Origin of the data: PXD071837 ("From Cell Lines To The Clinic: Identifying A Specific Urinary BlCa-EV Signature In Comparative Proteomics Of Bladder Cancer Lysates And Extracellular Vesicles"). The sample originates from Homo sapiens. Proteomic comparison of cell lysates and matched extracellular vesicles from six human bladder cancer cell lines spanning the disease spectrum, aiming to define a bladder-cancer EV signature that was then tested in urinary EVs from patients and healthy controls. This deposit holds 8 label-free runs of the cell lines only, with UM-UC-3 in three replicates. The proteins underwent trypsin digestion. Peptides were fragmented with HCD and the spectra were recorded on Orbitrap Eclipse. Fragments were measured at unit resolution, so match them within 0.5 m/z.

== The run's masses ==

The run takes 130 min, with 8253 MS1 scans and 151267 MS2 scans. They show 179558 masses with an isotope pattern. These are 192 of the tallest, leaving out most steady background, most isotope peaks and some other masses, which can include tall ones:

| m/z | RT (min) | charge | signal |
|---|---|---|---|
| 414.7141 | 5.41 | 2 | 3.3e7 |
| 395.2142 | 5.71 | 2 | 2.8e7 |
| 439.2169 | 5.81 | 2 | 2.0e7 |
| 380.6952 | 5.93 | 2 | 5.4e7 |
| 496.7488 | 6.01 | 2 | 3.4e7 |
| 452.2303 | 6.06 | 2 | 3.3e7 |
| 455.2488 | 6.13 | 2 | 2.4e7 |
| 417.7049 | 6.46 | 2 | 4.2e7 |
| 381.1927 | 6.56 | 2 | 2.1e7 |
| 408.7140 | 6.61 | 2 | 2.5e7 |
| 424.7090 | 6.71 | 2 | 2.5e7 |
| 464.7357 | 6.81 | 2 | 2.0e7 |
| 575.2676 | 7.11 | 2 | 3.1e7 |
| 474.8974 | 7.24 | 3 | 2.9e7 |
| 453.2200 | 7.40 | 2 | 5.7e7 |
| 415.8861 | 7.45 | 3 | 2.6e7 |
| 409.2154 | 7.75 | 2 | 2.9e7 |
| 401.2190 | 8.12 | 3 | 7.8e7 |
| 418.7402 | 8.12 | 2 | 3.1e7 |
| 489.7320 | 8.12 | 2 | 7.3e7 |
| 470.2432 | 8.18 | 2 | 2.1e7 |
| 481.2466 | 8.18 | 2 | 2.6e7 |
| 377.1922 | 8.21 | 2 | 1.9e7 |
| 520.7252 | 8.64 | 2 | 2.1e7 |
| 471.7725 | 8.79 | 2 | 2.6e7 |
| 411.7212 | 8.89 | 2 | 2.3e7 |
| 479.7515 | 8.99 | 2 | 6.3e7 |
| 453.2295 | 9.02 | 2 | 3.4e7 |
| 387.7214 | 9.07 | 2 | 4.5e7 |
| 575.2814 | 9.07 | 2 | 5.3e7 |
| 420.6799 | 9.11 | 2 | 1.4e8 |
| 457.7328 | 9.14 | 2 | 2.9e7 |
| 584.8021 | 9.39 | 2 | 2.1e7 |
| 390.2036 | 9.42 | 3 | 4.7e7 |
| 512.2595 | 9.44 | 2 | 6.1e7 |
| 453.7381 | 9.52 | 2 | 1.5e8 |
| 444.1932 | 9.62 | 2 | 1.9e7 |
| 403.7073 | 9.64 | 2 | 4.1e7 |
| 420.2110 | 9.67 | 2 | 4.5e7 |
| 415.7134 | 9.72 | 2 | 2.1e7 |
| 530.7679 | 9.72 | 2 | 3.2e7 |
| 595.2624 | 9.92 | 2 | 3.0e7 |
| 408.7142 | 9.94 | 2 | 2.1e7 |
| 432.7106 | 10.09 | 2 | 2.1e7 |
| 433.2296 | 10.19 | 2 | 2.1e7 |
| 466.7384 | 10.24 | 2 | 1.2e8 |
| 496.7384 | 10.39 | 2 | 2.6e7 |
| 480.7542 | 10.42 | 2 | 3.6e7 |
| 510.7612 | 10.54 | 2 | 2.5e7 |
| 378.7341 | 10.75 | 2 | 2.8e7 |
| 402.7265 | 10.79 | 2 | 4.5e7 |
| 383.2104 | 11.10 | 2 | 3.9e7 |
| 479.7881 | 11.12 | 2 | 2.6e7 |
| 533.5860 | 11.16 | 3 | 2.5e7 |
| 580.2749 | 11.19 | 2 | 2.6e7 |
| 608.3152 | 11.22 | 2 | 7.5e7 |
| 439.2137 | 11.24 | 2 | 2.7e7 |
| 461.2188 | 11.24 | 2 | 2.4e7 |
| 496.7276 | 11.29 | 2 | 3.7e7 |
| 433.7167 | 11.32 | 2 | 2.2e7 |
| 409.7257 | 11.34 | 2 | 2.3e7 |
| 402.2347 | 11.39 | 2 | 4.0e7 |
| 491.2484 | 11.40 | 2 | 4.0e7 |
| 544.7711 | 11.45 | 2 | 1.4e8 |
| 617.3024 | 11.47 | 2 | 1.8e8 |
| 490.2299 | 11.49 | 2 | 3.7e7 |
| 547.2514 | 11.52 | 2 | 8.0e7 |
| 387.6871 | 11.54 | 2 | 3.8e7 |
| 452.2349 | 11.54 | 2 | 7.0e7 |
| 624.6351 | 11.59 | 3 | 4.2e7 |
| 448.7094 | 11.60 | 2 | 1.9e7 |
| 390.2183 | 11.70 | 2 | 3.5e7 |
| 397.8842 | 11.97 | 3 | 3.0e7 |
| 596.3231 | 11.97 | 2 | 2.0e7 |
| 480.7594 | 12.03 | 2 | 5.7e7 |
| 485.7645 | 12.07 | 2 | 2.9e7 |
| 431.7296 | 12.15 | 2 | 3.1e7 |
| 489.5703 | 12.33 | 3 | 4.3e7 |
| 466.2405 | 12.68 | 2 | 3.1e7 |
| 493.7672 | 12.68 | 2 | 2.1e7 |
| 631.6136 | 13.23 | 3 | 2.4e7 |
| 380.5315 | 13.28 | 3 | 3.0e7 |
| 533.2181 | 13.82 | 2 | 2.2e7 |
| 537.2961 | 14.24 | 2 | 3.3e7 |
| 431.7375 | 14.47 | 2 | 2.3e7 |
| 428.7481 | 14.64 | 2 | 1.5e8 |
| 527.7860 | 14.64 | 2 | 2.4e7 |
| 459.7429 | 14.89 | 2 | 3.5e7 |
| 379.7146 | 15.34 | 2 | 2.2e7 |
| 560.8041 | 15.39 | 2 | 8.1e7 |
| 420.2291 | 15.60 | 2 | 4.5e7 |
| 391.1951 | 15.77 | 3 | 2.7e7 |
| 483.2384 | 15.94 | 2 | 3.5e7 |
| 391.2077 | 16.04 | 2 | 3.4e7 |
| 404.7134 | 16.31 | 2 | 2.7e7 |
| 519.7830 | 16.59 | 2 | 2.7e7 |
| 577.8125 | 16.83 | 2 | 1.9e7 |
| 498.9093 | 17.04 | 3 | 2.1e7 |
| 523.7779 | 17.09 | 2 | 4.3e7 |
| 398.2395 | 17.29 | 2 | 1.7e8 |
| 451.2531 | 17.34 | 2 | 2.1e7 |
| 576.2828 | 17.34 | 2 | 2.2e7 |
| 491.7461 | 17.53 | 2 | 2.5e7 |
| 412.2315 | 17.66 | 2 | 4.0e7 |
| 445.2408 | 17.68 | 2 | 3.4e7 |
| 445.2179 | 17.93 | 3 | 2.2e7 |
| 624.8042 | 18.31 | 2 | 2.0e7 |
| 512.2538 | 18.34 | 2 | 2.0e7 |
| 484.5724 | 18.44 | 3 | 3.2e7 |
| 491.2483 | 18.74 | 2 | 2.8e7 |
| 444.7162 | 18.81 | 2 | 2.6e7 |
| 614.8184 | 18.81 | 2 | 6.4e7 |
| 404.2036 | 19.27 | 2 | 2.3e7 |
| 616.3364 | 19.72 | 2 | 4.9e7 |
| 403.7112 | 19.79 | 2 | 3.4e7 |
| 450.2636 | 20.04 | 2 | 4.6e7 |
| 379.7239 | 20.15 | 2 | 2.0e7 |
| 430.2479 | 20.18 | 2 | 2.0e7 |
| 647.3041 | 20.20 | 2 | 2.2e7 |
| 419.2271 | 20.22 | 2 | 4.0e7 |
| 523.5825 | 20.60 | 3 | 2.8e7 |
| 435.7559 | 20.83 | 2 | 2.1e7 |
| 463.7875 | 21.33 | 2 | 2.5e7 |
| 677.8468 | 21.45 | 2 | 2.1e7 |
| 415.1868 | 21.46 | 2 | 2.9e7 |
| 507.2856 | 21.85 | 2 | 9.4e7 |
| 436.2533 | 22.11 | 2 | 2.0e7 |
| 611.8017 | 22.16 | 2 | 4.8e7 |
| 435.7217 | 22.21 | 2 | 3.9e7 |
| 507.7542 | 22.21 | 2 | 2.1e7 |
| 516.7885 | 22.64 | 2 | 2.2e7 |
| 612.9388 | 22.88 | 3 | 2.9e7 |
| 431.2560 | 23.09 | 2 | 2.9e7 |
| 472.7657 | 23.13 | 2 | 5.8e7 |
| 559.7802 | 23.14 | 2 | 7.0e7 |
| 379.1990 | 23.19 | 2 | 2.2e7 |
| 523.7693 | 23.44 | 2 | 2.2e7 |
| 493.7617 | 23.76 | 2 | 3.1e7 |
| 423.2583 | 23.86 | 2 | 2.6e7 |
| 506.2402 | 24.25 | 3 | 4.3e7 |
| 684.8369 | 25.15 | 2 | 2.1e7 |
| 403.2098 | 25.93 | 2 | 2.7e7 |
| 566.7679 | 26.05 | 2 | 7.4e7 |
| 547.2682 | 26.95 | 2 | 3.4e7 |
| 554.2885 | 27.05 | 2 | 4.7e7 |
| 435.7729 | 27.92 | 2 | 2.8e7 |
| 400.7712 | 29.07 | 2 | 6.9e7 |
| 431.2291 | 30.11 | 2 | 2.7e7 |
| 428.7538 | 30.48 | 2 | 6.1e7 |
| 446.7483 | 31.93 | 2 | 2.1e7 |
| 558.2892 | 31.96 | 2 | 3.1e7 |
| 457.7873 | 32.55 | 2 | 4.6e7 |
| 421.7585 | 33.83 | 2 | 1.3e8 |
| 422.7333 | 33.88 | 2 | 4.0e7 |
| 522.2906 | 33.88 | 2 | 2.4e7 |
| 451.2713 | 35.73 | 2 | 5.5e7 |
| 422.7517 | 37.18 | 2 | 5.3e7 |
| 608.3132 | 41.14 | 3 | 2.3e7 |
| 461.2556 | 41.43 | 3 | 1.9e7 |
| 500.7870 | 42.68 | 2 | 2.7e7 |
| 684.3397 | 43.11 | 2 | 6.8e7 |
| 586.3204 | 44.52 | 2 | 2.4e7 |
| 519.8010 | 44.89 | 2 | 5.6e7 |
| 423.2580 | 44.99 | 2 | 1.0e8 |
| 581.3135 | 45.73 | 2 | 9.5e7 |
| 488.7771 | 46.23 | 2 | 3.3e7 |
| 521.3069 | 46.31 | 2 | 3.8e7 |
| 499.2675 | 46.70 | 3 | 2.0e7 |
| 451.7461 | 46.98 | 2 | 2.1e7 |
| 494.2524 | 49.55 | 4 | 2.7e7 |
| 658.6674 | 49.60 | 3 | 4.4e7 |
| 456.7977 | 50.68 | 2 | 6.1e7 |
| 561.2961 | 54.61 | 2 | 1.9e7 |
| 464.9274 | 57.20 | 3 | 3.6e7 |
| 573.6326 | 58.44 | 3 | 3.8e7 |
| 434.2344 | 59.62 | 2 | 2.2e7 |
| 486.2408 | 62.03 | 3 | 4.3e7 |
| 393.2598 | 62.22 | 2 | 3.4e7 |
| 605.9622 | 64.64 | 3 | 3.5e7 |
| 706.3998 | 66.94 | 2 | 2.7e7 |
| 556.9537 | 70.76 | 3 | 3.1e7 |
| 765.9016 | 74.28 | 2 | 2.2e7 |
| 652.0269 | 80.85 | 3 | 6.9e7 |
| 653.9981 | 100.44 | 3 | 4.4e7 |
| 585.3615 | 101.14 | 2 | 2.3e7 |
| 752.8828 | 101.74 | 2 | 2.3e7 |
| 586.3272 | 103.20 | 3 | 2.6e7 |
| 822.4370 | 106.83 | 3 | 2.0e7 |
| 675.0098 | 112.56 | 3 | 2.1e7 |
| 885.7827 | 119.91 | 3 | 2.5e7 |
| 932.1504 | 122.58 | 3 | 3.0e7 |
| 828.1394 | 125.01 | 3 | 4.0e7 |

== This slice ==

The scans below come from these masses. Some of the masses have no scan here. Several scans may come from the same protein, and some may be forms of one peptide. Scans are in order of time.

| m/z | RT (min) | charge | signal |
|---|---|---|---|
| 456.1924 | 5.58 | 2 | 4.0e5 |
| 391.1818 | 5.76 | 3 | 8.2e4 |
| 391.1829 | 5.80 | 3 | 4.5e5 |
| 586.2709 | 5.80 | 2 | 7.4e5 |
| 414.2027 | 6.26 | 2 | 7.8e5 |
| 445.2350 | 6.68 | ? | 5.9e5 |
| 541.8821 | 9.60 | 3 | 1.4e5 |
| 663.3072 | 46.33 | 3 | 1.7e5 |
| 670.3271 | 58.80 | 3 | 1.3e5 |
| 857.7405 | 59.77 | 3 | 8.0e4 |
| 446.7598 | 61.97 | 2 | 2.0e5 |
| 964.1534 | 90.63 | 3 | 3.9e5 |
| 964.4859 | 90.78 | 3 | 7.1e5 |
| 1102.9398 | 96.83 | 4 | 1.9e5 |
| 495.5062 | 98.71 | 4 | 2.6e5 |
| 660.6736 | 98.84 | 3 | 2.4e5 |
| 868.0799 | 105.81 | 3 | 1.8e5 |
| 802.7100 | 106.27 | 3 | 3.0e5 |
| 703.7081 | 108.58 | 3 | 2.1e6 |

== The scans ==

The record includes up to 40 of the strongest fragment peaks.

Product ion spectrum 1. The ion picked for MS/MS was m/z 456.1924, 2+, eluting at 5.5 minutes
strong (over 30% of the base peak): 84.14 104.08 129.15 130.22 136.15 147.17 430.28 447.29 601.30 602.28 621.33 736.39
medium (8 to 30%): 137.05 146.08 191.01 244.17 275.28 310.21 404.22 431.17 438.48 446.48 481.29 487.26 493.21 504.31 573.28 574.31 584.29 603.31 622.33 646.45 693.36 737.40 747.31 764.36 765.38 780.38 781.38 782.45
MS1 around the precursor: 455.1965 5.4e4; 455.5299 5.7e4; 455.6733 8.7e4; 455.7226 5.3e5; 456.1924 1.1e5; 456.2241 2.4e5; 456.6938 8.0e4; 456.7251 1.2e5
Rank 1: MSSSDEGAK
How sure: confident
Lower-ranked matches: none
Source protein: Sialidase-1 (NEU1, Q99519)
Ion assignments:
129.15,y1-H2O+
147.17,y1+
191.01,a2+
275.28,y3+
404.22,y4+
447.29,p-H2O++
693.36,y7+
747.31,b8-H2O+
780.38,y8+
781.38,y8+ isotope

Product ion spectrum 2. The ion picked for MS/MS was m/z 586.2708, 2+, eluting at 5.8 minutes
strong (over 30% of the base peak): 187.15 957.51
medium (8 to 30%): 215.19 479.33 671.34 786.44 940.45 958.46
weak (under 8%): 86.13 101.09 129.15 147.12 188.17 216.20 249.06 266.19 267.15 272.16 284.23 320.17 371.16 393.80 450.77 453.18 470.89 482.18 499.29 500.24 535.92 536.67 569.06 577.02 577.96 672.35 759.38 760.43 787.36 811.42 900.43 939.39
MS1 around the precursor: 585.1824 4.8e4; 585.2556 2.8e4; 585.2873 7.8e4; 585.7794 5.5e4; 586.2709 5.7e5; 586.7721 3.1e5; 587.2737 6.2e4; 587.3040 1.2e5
Rank 1: TIGNN[Deamidated]GDQSHK
How sure: confident
Lower-ranked matches: none
Source protein: Dehydrogenase/reductase SDR family member 7 (DHRS7, Q9Y394)
Ion assignments:
86.13,Imm-L/I
129.15,y1-H2O+
147.12,y1+
187.15,a2+
215.19,b2+
266.19,y2-H2O+
267.15,y2-NH3+
272.16,b3+
284.23,y2+
371.16,y3+
393.80,y7++
450.77,y8++
479.33,y9++
482.18,y4-NH3+
499.29,y4+
535.92,y10++
671.34,y6+
672.35,y6+ isotope
786.44,y7+
787.36,y7+ isotope
900.43,y8+
939.39,y9-H2O+
940.45,y9-NH3+
957.51,y9+
958.46,y9+ isotope

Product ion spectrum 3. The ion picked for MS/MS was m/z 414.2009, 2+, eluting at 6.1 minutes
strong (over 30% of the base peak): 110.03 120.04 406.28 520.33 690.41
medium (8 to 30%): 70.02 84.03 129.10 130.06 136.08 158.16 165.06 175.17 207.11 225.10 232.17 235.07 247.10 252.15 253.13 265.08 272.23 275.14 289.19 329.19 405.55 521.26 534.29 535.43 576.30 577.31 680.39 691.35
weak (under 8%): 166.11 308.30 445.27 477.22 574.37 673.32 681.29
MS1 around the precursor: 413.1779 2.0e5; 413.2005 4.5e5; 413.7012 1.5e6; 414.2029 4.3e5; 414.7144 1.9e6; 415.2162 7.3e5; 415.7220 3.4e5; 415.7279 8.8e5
Rank 1: HNMVNGR
How sure: confident
Lower-ranked matches: none
Source protein: Sulfhydryl oxidase 2 (QSOX2, Q6ZRP7)
Ion assignments:
158.16,y1-NH3+
175.17,y1+
232.17,y2+
235.07,b2-NH3+
252.15,b2+
329.19,y3-NH3+
445.27,y4+
576.30,y5+
673.32,y6-NH3+
690.41,y6+
691.35,y6+ isotope

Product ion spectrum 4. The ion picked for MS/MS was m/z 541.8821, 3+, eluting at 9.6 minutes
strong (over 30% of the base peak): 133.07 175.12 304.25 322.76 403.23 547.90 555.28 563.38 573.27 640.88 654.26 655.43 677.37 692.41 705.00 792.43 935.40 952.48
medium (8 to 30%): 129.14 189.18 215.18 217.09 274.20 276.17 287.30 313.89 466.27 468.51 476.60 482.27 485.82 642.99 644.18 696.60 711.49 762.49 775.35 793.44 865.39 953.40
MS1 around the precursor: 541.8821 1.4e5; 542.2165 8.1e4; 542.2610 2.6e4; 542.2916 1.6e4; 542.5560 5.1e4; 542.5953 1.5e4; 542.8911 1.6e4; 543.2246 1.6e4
Rank 1: TSHC[Carbamidomethyl]SVC[Carbamidomethyl]DNC[Carbamidomethyl]VER
How sure: confident
Lower-ranked matches: none
Source protein: Palmitoyltransferase ZDHHC18 (ZDHHC18, Q9NUE0)
Ion assignments:
175.12,y1+
189.18,b2+
287.30,b5++ or y2-NH3+
304.25,y2+
403.23,y3+
476.60,y7++
555.28,b5-H2O+
563.38,y4+
573.27,b5+
677.37,y5+
775.35,y6-NH3+
792.43,y6+
793.44,y6+ isotope
952.48,y7+
953.40,y7+ isotope

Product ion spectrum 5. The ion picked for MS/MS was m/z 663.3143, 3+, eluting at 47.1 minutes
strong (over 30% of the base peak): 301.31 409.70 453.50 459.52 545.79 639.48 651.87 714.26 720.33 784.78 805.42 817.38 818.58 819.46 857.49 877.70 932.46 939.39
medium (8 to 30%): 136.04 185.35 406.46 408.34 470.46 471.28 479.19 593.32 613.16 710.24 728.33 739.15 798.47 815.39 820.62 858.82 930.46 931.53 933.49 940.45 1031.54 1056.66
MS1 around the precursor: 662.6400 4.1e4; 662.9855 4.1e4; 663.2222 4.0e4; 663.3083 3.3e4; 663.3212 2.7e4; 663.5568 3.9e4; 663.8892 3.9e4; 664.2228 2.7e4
Rank 1: HYTGPGDQTVNPQN[Deamidated]GFVR
How sure: probable
Lower-ranked matches: none
Source protein: Probable ATP-dependent RNA helicase DDX20 (DDX20, Q9UHI6)
Ion assignments:
136.04,Imm-Y
301.31,b2+
459.52,b4+
470.46,b9-H2O++
479.19,b9++
593.32,y5+
613.16,b6+
728.33,b7+
784.78,b15++
818.58,y7+
932.46,y8+
933.49,y8+ isotope
1031.54,y9+
1056.66,b10+

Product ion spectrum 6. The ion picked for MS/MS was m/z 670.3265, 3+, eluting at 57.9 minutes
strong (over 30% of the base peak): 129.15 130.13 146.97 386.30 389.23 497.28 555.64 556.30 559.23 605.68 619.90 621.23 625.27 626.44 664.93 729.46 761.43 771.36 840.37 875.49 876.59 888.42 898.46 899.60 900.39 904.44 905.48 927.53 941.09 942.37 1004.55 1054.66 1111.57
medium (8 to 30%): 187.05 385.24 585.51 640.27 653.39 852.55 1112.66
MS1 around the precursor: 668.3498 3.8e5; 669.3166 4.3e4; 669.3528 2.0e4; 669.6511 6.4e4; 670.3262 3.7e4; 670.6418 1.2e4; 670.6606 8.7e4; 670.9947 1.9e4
Rank 1: KMN[Deamidated]GTLDHPDQPDLDAIK
How sure: confident
Lower-ranked matches: none
Source protein: Isoform 4 of CUGBP Elav-like family member 1 (CELF1, Q92879-4)
Ion assignments:
129.15,y1-H2O+
146.97,y1+
386.30,y7++
555.64,b10++
559.23,y5+
619.90,b11++
625.27,y11++
761.43,b7+
771.36,y7+
840.37,b15++
875.49,y16++ or b16++
898.46,b8+
941.09,y17++
1111.57,y10+
1112.66,y10+ isotope

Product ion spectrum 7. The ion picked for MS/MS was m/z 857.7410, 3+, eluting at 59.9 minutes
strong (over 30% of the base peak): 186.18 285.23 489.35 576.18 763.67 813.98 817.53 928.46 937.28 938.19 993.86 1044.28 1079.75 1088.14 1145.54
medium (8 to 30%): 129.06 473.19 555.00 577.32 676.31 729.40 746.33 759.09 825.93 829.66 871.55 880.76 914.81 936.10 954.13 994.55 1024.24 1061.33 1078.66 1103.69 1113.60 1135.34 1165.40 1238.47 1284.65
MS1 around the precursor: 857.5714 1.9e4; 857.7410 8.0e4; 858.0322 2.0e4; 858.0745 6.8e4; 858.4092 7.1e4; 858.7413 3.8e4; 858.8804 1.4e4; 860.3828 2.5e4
Rank 1: GQVLSTINTNQMN[Deamidated]NTHAAVSPC[Carbamidomethyl]GR
How sure: possible
Lower-ranked matches: GQVLSTINTNQMNN[Deamidated]THAAVSPC[Carbamidomethyl]GR [possible]; GQVLSTINTN[Deamidated]QMNNTHAAVSPC[Carbamidomethyl]GR [unlikely]
Source protein: Transducin beta-like protein 2 (TBL2, Q9Y4P3)
Ion assignments for the first candidate:
186.18,b2+
285.23,b3+
489.35,y4+
576.18,y5+
577.32,y5+ isotope
729.40,y7-NH3+
746.33,y7+
759.09,b14++
817.53,y8+
829.66,y15++
914.81,b9+
937.28,y17++
993.86,y18++
1044.28,y19++
1078.66,y20-H2O++
1135.34,y21-H2O++
1284.65,y12+

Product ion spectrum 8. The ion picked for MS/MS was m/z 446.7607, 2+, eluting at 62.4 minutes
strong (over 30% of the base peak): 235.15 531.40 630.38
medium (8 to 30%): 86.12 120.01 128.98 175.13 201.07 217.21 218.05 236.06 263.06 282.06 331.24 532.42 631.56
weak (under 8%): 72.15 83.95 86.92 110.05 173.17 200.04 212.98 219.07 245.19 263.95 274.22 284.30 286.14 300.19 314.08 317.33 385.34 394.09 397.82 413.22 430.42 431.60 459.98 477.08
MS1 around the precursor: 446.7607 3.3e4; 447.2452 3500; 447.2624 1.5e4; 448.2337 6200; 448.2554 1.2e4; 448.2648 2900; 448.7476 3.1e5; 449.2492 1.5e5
Rank 1: DFVTVLAK
How sure: confident
Lower-ranked matches: none
Source protein: Sulfhydryl oxidase 2 (QSOX2, Q6ZRP7)
Ion assignments:
72.15,Imm-V
86.12,Imm-L/I
120.01,Imm-F
200.04,y2-H2O+
201.07,y2-NH3+
218.05,y2+
235.15,a2+
245.19,b2-H2O+
263.06,b2+
331.24,y3+
413.22,y4-NH3+
430.42,y4+
431.60,y4+ isotope
531.40,y5+
532.42,y5+ isotope
630.38,y6+
631.56,y6+ isotope

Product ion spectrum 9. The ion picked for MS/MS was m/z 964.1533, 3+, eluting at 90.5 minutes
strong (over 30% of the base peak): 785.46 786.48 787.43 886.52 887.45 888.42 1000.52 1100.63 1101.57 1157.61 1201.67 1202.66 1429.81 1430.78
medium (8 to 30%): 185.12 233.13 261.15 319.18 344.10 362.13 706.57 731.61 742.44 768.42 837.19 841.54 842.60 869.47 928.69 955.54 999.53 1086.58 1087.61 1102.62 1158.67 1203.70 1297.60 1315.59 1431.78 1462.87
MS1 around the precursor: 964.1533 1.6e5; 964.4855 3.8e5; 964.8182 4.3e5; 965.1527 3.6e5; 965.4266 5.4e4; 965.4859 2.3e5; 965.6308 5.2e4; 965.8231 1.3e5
Rank 1: IVQTYHVNMAGTNPYTTITPQEINGK
How sure: confident
Lower-ranked matches: none
Source protein: Alpha-actinin-1 (ACTN1, P12814)
Ion assignments:
185.12,a2+
706.57,b13-H2O++
731.61,y13++
742.44,b6+
768.42,y7-NH3+
785.46,y7+
841.54,b7+
869.47,y8-NH3+
886.52,y8+
955.54,b8+
999.53,y9+
1086.58,b9+
1100.63,y10+
1157.61,b10+
1158.67,b10+ isotope
1201.67,y11+
1297.60,b12-H2O+
1315.59,b12+
1429.81,b13+
1430.78,b13+ isotope

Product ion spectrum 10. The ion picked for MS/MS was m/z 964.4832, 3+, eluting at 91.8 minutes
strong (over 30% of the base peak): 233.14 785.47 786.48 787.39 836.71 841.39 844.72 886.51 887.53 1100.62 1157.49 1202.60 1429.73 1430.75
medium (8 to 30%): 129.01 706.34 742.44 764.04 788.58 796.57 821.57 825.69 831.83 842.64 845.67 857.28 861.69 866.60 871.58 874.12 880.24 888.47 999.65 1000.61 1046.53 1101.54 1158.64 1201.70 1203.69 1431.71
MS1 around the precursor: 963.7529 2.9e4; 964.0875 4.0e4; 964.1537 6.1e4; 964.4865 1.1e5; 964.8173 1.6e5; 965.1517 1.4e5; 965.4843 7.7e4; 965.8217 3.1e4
Rank 1: IVQTYHVNMAGTNPYTTITPQEIN[Deamidated]GK
How sure: possible
Lower-ranked matches: IVQTYHVNMAGTNPYTTITPQEINGK with an M+1 precursor [unlikely]; IVQTYHVNMAGTN[Deamidated]PYTTITPQEINGK [unlikely]; IVQTYHVN[Deamidated]MAGTNPYTTITPQEINGK [unlikely]
Source protein: Alpha-actinin-1 (ACTN1, P12814), if the peptide is right
Ion assignments for the first candidate:
706.34,b13-H2O++
742.44,b6+
764.04,b14++
786.48,y7+
787.39,y7+ isotope
836.71,b15-H2O++
841.39,b7+
887.53,y8+
888.47,y8+ isotope
1000.61,y9+
1202.60,y11+
1203.69,y11+ isotope
1429.73,b13+

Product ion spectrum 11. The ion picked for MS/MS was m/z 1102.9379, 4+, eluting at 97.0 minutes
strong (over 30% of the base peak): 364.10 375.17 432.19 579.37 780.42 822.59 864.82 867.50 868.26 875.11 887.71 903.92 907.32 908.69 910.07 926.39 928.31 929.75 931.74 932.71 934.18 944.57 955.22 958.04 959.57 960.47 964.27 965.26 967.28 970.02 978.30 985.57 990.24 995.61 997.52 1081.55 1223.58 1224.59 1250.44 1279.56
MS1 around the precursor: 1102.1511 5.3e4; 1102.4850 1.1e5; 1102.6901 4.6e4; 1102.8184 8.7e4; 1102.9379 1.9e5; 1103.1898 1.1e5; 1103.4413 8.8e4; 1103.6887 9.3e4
Rank 1: GGGGYGGSGDGYNGFGNDGSNFGGGGSYNDFGNYNNQSSNFGPMK with an M+3 precursor
How sure: probable
Lower-ranked matches: none
Ion assignments:
375.17,y3+
432.19,y4+
579.37,y5+
780.42,y7+
867.50,y8+
985.57,b12+
995.61,y9+
1223.58,y11+

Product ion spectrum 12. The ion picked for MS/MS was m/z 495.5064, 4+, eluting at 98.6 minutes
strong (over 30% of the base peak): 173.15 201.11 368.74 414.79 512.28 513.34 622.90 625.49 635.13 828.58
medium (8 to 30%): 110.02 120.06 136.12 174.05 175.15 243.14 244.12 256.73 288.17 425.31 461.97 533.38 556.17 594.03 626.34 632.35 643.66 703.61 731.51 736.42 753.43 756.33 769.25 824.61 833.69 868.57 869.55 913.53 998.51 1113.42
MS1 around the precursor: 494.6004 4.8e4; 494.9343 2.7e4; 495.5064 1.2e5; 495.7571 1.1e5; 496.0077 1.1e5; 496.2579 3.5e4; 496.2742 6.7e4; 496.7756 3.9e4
Rank 1: ISIEMHGTLEDQLSHLR
How sure: confident
Lower-ranked matches: none
Source protein: Alpha-actinin-1 (ACTN1, P12814)
Ion assignments:
110.02,Imm-H
173.15,a2+
175.15,y1+
201.11,b2+
256.73,y4++
288.17,y2+
425.31,y3+
512.28,y4+
513.34,y4+ isotope
594.03,y15+++
622.90,y16+++
625.49,y5+
626.34,y5+ isotope
635.13,y11++
703.61,y12++
736.42,y6-NH3+
753.43,y6+
824.61,y14-H2O++
833.69,y14++
868.57,y7+

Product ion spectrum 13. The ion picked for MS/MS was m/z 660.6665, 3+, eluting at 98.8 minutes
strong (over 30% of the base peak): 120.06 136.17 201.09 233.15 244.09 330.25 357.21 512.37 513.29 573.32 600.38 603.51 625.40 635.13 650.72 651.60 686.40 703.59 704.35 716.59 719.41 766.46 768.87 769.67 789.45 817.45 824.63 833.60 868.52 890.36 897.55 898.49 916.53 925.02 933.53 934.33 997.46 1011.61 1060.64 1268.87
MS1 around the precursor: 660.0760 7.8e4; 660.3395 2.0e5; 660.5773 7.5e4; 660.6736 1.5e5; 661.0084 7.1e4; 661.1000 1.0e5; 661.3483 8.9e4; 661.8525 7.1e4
Rank 1: unknown

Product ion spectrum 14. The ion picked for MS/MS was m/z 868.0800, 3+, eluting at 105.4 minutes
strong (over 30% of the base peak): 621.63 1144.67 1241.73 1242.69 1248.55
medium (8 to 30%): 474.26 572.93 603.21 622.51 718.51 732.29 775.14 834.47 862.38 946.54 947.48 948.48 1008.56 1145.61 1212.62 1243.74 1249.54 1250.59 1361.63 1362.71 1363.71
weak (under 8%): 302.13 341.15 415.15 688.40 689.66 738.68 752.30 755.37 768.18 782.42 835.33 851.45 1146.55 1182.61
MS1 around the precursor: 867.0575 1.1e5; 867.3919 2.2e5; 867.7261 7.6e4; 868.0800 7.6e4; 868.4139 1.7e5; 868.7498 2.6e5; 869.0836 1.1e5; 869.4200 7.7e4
Rank 1: RWMEAC[Carbamidomethyl]LGEDLPPTTELEEGLR
How sure: probable
Lower-ranked matches: none
Source protein: Ras GTPase-activating-like protein IQGAP1 (IQGAP1, P46940)
Ion assignments:
474.26,y4+ or b3+
572.93,y10++
603.21,b4+ or y5+
621.63,y11++
834.47,b6+
835.33,b6+ isotope
862.38,p-H2O+++
946.54,y8+
947.48,b7+
948.48,b7+ isotope
1144.67,y10+
1145.61,y10+ isotope
1241.73,y11+
1248.55,b10+
1249.54,b10+ isotope
1361.63,b11+
1362.71,b11+ isotope

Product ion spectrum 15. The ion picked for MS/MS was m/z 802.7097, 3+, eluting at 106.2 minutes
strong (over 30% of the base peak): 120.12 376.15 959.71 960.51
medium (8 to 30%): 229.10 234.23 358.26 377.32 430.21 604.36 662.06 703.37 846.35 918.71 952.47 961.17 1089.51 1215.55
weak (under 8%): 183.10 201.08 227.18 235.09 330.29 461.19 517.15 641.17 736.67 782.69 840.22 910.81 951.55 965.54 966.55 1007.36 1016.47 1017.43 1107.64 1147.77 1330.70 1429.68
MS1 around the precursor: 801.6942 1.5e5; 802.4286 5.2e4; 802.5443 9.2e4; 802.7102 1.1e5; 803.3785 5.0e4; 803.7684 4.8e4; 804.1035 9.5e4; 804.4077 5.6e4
Rank 1: LDFLPEMMVDHC[Carbamidomethyl]SLNSSPVSK
How sure: confident
Lower-ranked matches: none
Source protein: Isoform 4 of CUGBP Elav-like family member 1 (CELF1, Q92879-4)
Ion assignments:
120.12,Imm-F
201.08,a2+
229.10,b2+
234.23,y2+
358.26,b6++ or b3-H2O+
376.15,b3+
377.32,b3+ isotope
430.21,y4+
461.19,a4+
517.15,y5+
604.36,y6+
846.35,b7+ or y15++
910.81,y16++
959.71,y17++
1089.51,y19++
1215.55,y11+
1330.70,y12+
1429.68,y13+

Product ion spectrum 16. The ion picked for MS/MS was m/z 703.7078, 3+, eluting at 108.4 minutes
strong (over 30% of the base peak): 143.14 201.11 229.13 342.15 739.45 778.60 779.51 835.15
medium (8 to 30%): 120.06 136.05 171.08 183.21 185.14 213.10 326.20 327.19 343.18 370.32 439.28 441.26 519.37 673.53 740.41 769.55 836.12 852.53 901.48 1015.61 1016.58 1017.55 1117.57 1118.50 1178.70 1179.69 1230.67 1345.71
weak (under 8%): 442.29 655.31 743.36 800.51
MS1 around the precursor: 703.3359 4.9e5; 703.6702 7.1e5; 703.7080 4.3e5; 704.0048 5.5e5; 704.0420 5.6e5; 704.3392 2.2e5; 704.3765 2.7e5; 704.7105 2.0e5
Rank 1: DILVLPLDLTDTGSHEAATK
How sure: confident
Lower-ranked matches: none
Source protein: Dehydrogenase/reductase SDR family member 7 (DHRS7, Q9Y394)
Ion assignments:
201.11,a2+
229.13,b2+
326.20,b6++
342.15,b3+
441.26,b4+
442.29,b4+ isotope
519.37,y5+
655.31,b12++
673.53,y13++
743.36,y7+
769.55,y15-H2O++
778.60,y15++
800.51,y8+
835.15,y16++
901.48,y9+
1016.58,y10+
1017.55,y10+ isotope
1117.57,y11+
1118.50,y11+ isotope
1230.67,y12+
1345.71,y13+

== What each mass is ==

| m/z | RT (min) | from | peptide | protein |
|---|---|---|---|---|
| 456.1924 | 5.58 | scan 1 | MSSSDEGAK | NEU1 |
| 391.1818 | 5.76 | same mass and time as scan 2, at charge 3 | TIGNN[Deamidated]GDQSHK | DHRS7 |
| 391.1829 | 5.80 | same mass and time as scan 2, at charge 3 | TIGNN[Deamidated]GDQSHK | DHRS7 |
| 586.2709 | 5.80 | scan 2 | TIGNN[Deamidated]GDQSHK | DHRS7 |
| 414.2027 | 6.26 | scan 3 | HNMVNGR | QSOX2 |
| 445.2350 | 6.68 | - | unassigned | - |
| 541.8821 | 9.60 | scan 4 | TSHC[Carbamidomethyl]SVC[Carbamidomethyl]DNC[Carbamidomethyl]VER | ZDHHC18 |
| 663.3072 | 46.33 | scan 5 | HYTGPGDQTVNPQN[Deamidated]GFVR | DDX20 |
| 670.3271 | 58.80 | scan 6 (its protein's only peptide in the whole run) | KMN[Deamidated]GTLDHPDQPDLDAIK | CELF1 (rests on one peptide) |
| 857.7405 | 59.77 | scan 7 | GQVLSTINTNQMN[Deamidated]NTHAAVSPC[Carbamidomethyl]GR (site uncertain) | TBL2 |
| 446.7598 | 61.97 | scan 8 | DFVTVLAK | QSOX2 |
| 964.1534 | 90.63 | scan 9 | IVQTYHVNMAGTNPYTTITPQEINGK | ACTN1 |
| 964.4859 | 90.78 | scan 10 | IVQTYHVNMAGTNPYTTITPQEIN[Deamidated]GK (only a guess) | ACTN1, if the peptide is right |
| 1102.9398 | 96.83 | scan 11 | GGGGYGGSGDGYNGFGNDGSNFGGGGSYNDFGNYNNQSSNFGPMK with an M+3 precursor | - |
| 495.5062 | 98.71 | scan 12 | ISIEMHGTLEDQLSHLR | ACTN1 |
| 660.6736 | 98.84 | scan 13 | unassigned | - |
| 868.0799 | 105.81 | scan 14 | RWMEAC[Carbamidomethyl]LGEDLPPTTELEEGLR | IQGAP1 |
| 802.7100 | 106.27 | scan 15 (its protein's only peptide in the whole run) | LDFLPEMMVDHC[Carbamidomethyl]SLNSSPVSK | CELF1 (rests on one peptide) |
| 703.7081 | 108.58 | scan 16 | DILVLPLDLTDTGSHEAATK | DHRS7 |

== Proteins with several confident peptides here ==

- Scans 2 and 16: 2 peptides of Dehydrogenase/reductase SDR family member 7 (DHRS7, Q9Y394). These scans cover residues 104-123 and 253-263 of its 339 residues.
- Scans 3 and 8: 2 peptides of Sulfhydryl oxidase 2 (QSOX2, Q6ZRP7). These scans cover residues 355-362 and 508-514 of its 698 residues.
- Scans 6 and 15: 2 peptides of Isoform 4 of CUGBP Elav-like family member 1 (CELF1, Q92879-4). These scans cover residues 6-44 of its 512 residues.
- Scans 9 and 12: 2 peptides of Alpha-actinin-1 (ACTN1, P12814). These scans cover residues 578-603 and 656-672 of its 892 residues. Scan 10 may belong here too.